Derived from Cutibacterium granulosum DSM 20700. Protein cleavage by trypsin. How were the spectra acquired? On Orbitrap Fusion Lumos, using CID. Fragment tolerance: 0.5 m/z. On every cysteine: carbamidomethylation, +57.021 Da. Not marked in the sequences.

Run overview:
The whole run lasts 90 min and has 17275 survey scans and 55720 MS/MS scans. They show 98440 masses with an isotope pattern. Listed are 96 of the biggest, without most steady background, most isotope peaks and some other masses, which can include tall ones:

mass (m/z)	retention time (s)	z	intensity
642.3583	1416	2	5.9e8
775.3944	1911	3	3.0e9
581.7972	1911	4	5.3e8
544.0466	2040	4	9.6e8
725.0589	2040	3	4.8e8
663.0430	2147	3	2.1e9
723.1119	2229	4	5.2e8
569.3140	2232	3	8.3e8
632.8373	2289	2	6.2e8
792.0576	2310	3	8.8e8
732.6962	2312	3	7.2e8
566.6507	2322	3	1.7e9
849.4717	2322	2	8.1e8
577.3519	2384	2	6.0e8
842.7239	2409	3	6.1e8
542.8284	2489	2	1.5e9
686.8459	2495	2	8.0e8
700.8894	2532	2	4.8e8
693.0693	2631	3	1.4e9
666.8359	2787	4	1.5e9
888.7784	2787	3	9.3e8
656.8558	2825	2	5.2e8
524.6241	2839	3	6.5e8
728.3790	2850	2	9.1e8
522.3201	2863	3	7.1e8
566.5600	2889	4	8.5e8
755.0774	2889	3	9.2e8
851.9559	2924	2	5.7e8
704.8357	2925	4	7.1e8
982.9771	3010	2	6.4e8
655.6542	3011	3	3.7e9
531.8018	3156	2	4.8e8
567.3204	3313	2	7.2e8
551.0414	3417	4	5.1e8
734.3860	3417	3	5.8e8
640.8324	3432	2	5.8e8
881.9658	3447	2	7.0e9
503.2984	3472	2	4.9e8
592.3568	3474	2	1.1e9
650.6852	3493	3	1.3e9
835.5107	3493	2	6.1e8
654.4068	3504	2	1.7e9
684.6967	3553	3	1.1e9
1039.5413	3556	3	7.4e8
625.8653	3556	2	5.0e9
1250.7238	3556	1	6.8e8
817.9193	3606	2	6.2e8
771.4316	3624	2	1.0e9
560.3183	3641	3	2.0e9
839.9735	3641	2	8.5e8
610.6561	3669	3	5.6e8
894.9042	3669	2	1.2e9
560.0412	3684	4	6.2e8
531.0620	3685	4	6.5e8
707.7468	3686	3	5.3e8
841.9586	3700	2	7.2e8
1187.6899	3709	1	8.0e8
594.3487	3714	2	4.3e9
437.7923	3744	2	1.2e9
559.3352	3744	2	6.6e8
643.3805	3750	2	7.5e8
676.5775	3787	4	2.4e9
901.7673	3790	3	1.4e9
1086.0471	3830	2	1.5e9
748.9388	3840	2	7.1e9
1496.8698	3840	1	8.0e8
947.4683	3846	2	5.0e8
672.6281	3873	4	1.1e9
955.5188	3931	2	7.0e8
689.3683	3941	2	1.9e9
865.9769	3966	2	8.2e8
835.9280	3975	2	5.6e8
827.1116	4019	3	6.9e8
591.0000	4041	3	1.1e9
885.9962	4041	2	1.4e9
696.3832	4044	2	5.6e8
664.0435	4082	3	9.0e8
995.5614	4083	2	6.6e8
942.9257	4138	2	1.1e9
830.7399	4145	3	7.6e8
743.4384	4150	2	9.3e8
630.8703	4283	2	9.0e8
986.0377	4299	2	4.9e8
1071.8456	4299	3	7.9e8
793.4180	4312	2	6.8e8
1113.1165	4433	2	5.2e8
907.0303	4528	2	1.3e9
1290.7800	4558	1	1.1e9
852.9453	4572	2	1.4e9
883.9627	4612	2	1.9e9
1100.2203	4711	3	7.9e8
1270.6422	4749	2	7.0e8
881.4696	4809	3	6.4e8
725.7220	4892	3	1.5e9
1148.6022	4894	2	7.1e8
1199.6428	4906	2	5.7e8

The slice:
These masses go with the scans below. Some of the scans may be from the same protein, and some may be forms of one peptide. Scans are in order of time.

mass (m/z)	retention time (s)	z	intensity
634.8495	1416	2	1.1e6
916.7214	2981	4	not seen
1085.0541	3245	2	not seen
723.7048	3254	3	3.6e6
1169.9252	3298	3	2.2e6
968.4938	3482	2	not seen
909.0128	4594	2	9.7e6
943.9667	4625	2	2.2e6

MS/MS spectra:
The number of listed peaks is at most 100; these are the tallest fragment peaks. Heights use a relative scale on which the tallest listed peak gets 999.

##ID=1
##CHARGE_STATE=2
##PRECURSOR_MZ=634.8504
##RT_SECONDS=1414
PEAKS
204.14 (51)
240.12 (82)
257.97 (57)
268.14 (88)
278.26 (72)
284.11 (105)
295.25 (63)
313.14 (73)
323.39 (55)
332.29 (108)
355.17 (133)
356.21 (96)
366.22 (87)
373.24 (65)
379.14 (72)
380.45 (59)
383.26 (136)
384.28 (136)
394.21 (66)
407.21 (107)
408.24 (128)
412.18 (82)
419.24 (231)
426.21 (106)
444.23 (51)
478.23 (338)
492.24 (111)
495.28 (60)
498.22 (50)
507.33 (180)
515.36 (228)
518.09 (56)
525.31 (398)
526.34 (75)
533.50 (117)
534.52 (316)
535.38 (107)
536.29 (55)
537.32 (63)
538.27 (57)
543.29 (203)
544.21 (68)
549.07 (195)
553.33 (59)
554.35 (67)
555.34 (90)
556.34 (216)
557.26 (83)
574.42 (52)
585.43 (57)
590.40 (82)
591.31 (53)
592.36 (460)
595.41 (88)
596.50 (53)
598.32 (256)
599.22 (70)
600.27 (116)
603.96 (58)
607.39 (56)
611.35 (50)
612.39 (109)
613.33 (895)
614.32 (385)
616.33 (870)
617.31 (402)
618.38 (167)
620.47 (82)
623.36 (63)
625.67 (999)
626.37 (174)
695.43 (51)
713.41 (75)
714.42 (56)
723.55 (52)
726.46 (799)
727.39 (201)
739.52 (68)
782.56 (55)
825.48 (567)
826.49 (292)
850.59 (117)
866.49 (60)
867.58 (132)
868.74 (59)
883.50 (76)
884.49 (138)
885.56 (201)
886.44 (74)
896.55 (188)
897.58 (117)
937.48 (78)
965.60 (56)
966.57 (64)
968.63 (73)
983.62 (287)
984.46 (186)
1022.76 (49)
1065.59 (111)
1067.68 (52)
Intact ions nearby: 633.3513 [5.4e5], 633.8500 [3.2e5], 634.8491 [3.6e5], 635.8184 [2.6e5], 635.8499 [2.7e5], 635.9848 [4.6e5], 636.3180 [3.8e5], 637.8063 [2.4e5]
Best match: ATISAVIGHSGAGK 99%
What each peak is: 204.14 y2 | 332.29 y4 | 419.24 y5 | 556.34 y6 | 613.33 y7 | 726.46 y8 | 825.48 y9 | 896.55 y10 | 983.62 y11 | 549.07 y12 2+ | 373.24 b4 | 444.23 b5 | 543.29 b6 | 713.41 b8 | 850.59 b9 | 937.48 b10 | 1065.59 b12 | 533.50 b12 2+ | 965.60 y11-H2O | 268.14 b3-H2O | 355.17 b4-H2O | 426.21 b5-H2O | 525.31 b6-H2O | 695.43 b8-H2O | 515.36 a6 | 625.67 precursor-H2O 2+ | 544.21 b6 isotope | 557.26 y6 isotope | 614.32 y7 isotope | 727.39 y8 isotope | 826.49 y9 isotope | 897.58 y10 isotope | 984.46 y11 isotope

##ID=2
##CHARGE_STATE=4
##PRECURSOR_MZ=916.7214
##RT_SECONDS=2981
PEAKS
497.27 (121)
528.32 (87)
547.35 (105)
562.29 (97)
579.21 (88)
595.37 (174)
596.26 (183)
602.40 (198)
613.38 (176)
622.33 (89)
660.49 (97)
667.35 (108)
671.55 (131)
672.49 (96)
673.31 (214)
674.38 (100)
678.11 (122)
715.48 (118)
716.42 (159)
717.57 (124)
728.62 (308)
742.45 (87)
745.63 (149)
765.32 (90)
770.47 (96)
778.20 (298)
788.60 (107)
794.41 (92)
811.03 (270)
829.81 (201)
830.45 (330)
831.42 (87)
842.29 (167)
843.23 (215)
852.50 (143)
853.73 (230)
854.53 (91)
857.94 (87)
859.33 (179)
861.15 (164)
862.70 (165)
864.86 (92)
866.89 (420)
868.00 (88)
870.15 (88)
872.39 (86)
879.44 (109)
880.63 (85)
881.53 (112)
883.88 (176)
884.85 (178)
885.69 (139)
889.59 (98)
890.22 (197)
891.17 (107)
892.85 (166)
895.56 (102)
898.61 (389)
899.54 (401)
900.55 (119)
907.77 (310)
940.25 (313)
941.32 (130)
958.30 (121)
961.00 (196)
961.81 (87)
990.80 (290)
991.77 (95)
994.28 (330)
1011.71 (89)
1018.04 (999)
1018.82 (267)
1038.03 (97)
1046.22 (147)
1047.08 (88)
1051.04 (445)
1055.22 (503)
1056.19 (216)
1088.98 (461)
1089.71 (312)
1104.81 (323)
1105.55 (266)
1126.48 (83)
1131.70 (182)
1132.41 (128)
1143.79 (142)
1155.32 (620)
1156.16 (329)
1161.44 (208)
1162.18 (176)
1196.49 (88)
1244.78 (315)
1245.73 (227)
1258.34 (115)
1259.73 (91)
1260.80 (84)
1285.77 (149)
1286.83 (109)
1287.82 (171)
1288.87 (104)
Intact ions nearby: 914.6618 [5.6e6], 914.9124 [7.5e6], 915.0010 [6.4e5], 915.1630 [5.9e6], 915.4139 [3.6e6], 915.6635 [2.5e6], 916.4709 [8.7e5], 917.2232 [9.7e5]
Best match: SIAQNVAVLDHGHLVETGTTGEIFAQPQSETTRR picked at isotope +1 90%
What each peak is: 940.25 y17 2+ | 1055.22 y19 2+ | 1104.81 y20 2+ | 1258.34 y23 2+ | 1088.98 y30 3+ | 1155.32 y32 3+ | 613.38 b6 | 728.62 b14 2+ | 1051.04 b21 2+

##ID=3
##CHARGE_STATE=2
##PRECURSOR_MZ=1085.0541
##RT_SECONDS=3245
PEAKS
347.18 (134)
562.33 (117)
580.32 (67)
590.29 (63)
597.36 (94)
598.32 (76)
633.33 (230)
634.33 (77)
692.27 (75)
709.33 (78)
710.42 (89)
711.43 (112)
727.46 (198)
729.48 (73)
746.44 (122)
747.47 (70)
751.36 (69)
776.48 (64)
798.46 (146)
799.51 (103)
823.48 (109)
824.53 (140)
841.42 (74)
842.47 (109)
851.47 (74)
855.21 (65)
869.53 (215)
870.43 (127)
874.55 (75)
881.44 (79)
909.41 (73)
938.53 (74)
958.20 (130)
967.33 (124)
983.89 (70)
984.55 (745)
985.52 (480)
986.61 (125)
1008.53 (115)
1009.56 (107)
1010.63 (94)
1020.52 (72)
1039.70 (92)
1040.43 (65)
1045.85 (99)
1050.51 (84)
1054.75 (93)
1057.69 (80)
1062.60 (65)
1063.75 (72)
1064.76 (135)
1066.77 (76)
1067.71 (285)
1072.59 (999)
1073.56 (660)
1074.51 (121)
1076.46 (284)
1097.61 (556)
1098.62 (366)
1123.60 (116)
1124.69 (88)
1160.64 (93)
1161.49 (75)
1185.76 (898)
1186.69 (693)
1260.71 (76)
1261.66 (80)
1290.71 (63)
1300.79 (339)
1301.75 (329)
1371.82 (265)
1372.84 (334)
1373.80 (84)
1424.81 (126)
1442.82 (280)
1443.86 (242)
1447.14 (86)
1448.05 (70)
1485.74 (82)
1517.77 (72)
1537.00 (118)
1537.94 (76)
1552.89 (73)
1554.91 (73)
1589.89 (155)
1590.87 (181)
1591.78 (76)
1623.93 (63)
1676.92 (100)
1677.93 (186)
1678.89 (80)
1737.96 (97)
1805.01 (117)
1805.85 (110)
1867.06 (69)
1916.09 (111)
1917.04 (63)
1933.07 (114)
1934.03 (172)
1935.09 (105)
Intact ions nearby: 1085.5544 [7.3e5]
Best match: HVQQSFAADLPTQLSLEER 99%
What each peak is: 633.33 y5 | 746.44 y6 | 874.55 y7 | 1072.59 y9 | 1185.76 y10 | 1300.79 y11 | 1371.82 y12 | 1442.82 y13 | 1589.89 y14 | 1676.92 y15 | 1805.01 y16 | 1933.07 y17 | 967.33 y17 2+ | 580.32 b5 | 727.46 b6 | 798.46 b7 | 869.53 b8 | 984.55 b9 | 1097.61 b10 | 1537.00 b14 | 1623.93 b15 | 729.48 y6-NH3 | 1424.81 y13-H2O | 1916.09 y17-NH3 | 958.20 y17-H2O 2+ | 347.18 b3-H2O | 562.33 b5-H2O | 709.33 b6-H2O | 710.42 b6-NH3 | 851.47 b8-H2O | 841.42 a8 | 1076.46 precursor-H2O 2+ | 634.33 y5 isotope | 747.47 y6 isotope | 870.43 b8 isotope | 985.52 b9 isotope | 1073.56 y9 isotope | 1098.62 b10 isotope | 1186.69 y10 isotope | 1301.75 y11 isotope | 1443.86 y13 isotope | 1537.94 b14 isotope | 1590.87 y14 isotope | 1805.85 y16 isotope | 1917.04 y17-NH3 isotope

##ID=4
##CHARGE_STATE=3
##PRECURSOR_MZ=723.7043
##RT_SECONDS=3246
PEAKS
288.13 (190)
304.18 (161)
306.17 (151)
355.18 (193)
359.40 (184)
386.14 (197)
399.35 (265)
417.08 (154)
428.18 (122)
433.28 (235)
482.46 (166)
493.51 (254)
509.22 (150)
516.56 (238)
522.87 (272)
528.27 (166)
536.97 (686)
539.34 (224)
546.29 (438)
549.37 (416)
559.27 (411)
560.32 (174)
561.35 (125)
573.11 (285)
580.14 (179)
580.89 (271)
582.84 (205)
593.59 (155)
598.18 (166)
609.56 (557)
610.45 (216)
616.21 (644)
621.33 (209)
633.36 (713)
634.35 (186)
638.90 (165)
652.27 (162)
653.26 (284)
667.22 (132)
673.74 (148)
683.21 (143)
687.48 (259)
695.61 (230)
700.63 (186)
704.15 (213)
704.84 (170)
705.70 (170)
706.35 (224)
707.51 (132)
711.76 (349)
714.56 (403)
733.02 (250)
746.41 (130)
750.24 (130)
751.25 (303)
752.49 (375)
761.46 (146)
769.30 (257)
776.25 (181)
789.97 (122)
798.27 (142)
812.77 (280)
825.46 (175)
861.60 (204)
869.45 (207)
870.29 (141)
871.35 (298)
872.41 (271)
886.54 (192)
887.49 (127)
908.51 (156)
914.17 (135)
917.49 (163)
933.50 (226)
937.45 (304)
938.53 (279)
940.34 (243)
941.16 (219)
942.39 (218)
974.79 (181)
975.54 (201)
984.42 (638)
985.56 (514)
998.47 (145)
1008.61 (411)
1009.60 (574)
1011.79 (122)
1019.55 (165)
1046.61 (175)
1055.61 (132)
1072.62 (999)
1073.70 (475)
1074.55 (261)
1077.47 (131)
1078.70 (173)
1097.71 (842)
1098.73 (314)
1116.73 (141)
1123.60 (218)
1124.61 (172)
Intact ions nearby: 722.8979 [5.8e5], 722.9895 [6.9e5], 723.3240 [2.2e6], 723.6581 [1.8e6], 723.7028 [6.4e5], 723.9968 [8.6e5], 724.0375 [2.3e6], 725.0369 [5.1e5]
The same neutral mass as scan 3, in a different charge state and at about the same time. Shared peaks include scan 3's b8, b9, b10, y5, y6 and y9.
Best match: HVQQSFAADLPTQLSLEER 99%
What each peak is: 304.18 y2 | 433.28 y3 | 546.29 y4 | 633.36 y5 | 746.41 y6 | 975.54 y8 | 1072.62 y9 | 536.97 y9 2+ | 593.59 y10 2+ | 869.45 b8 | 984.42 b9 | 1097.71 b10 | 549.37 b10 2+ | 933.50 b17 2+ | 634.35 y5 isotope | 870.29 b8 isotope | 1073.70 y9 isotope | 1098.73 b10 isotope

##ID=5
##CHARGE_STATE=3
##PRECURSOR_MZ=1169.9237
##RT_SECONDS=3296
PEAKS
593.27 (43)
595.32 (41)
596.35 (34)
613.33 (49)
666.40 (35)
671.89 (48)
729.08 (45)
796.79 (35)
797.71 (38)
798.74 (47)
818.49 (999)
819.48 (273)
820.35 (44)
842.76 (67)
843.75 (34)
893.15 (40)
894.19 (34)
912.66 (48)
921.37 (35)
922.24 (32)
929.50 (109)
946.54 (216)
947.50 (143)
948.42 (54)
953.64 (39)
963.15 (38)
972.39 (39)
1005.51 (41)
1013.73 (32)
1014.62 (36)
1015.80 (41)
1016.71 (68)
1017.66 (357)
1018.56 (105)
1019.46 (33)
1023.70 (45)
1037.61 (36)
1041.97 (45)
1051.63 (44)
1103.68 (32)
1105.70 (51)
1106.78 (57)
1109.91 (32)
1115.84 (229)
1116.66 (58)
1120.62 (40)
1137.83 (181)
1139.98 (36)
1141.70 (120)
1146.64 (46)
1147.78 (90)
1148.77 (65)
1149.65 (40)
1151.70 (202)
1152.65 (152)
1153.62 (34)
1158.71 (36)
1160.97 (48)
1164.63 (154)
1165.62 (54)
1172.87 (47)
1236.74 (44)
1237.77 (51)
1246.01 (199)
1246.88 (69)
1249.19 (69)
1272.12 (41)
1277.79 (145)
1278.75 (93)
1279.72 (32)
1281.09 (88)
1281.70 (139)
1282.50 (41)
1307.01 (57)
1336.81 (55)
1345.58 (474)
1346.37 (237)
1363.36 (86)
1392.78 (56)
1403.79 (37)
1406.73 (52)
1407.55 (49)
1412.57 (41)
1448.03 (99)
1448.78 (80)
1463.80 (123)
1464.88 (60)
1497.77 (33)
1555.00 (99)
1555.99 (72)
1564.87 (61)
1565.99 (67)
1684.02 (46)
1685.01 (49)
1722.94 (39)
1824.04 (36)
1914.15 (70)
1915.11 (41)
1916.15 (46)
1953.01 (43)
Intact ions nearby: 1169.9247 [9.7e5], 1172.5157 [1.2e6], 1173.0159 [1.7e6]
Best match: no peptide assigned

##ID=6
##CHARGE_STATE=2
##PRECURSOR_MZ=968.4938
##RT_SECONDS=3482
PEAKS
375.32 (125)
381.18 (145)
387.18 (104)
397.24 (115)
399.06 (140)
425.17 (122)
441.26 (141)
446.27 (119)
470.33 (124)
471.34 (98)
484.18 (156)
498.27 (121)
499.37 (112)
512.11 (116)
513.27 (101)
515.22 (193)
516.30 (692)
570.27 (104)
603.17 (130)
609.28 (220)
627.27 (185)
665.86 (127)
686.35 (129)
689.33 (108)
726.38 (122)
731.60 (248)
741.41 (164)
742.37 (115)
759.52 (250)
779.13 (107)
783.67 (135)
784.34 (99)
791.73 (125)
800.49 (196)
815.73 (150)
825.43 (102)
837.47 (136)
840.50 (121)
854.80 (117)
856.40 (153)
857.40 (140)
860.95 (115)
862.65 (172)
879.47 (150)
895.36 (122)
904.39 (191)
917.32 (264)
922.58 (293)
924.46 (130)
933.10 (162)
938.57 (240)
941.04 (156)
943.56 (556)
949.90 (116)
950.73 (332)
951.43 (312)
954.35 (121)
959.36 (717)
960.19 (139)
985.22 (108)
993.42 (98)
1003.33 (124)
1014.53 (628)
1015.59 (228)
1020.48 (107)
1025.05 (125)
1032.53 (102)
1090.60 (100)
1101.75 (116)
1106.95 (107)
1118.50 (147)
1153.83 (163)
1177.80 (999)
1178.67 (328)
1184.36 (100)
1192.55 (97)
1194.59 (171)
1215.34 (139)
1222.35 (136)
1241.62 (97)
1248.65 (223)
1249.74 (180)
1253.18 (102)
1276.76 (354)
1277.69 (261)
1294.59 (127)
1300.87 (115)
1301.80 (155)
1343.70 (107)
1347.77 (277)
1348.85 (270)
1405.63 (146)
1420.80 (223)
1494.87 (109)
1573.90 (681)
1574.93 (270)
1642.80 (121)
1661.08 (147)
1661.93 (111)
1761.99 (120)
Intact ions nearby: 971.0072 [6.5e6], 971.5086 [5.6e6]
Best match: KFSPEAVYACGPIPMLR 99%
What each peak is: 516.30 y4 | 726.38 y6 | 783.67 y7 | 943.56 y8 | 1014.53 y9 | 1177.80 y10 | 1276.76 y11 | 1347.77 y12 | 1573.90 y14 | 759.52 b7 | 922.58 b8 | 1420.80 b13 | 1761.99 b16 | 741.41 b7-H2O | 1192.55 b11-H2O | 731.60 a7 | 959.36 precursor-H2O 2+ | 1015.59 y9 isotope | 1178.67 y10 isotope | 1277.69 y11 isotope | 1348.85 y12 isotope | 1574.93 y14 isotope

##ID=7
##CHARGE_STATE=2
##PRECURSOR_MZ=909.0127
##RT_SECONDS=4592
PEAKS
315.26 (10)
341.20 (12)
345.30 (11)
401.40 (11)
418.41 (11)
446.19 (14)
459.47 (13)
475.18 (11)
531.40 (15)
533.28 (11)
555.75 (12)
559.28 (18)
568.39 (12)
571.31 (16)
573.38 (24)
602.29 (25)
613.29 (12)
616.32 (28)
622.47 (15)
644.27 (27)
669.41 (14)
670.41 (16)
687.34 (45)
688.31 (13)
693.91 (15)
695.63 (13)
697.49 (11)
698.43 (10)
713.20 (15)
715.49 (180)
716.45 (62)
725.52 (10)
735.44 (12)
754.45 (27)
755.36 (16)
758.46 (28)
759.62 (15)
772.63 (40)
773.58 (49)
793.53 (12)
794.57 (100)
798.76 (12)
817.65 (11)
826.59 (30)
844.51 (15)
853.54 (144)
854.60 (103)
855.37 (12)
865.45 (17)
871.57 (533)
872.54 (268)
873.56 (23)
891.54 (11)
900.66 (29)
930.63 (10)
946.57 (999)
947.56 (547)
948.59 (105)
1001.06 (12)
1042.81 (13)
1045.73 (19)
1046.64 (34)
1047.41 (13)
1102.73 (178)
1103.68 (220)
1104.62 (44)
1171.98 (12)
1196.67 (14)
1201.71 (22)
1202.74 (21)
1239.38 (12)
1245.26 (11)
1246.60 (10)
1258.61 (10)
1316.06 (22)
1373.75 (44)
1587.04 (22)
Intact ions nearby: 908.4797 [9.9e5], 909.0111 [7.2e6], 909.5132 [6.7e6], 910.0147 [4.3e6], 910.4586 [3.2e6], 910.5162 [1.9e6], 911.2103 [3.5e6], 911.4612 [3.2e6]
Best match: ALLFGGGVGVPPMYLLGR 99%
What each peak is: 946.57 y8 | 1102.73 y10 | 1201.71 y11 | 616.32 b7 | 715.49 b8 | 772.63 b9 | 871.57 b10 | 754.45 b9-H2O | 853.54 b10-H2O | 716.45 b8 isotope | 755.36 b9-H2O isotope | 872.54 b10 isotope | 947.56 y8 isotope

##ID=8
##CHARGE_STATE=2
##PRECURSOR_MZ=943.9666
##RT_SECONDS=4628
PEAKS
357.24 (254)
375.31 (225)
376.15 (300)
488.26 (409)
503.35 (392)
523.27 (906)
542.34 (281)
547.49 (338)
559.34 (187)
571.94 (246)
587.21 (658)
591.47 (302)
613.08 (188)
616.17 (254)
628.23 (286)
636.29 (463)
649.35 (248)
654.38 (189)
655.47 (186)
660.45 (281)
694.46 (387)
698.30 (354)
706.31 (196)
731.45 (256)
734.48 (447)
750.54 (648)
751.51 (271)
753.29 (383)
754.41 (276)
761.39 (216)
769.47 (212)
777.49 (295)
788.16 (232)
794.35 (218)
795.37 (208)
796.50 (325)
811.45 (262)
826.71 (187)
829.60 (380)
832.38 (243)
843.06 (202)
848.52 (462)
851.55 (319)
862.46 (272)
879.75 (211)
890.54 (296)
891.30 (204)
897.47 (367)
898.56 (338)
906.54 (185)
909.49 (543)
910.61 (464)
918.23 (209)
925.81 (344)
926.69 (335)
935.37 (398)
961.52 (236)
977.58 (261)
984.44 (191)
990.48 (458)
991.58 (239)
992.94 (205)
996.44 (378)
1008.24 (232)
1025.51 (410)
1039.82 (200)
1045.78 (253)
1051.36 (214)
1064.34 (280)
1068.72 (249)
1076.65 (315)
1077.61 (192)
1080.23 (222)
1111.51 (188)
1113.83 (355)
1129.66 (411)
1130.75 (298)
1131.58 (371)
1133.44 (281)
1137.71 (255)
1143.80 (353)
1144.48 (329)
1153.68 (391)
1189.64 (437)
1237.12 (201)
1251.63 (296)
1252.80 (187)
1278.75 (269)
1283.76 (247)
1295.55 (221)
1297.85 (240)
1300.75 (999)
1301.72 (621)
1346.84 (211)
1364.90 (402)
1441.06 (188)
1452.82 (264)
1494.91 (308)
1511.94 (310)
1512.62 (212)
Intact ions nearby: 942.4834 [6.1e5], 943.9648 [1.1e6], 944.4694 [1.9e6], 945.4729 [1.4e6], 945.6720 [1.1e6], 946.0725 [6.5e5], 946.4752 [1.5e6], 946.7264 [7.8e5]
Best match: ADIGMVFQQFNLFNSR 99%
What each peak is: 376.15 y3 | 523.27 y4 | 636.29 y5 | 750.54 y6 | 897.47 y7 | 1025.51 y8 | 1153.68 y9 | 1300.75 y10 | 357.24 b4 | 488.26 b5 | 587.21 b6 | 734.48 b7 | 862.46 b8 | 990.48 b9 | 1137.71 b10 | 1251.63 b11 | 1511.94 b13 | 559.34 a6 | 706.31 a7 | 935.37 precursor-H2O 2+ | 751.51 y6 isotope | 991.58 b9 isotope | 1252.80 b11 isotope | 1301.72 y10 isotope

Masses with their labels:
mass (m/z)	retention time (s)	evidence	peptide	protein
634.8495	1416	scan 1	ATISAVIGHSGAGK	ABC transporter ATP-binding protein (U1GDH0)
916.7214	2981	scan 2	SIAQNVAVLDHGHLVETGTTGEIFAQPQSETTRR picked at isotope +1	ABC transporter ATP-binding protein (U1GDH0)
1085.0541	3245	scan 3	HVQQSFAADLPTQLSLEER	pyrK
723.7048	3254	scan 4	HVQQSFAADLPTQLSLEER	pyrK
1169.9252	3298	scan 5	no label	-
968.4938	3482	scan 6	KFSPEAVYACGPIPMLR	pyrK
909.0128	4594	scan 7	ALLFGGGVGVPPMYLLGR	pyrK
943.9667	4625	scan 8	ADIGMVFQQFNLFNSR	ABC transporter ATP-binding protein (U1GDH0)

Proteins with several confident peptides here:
- Scans 1, 2 and 8: 3 peptides of ABC transporter ATP-binding protein (H641_06268, U1GDH0). These scans cover residues 38-51, 89-104 and 213-246 of its 352 residues.
- Scans 3, 4, 6 and 7: 3 peptides of Dihydroorotate dehydrogenase B (NAD(+)), electron transfer subunit (pyrK, A0A9X5LUC5). These scans cover residues 108-125 and 184-219 of its 258 residues.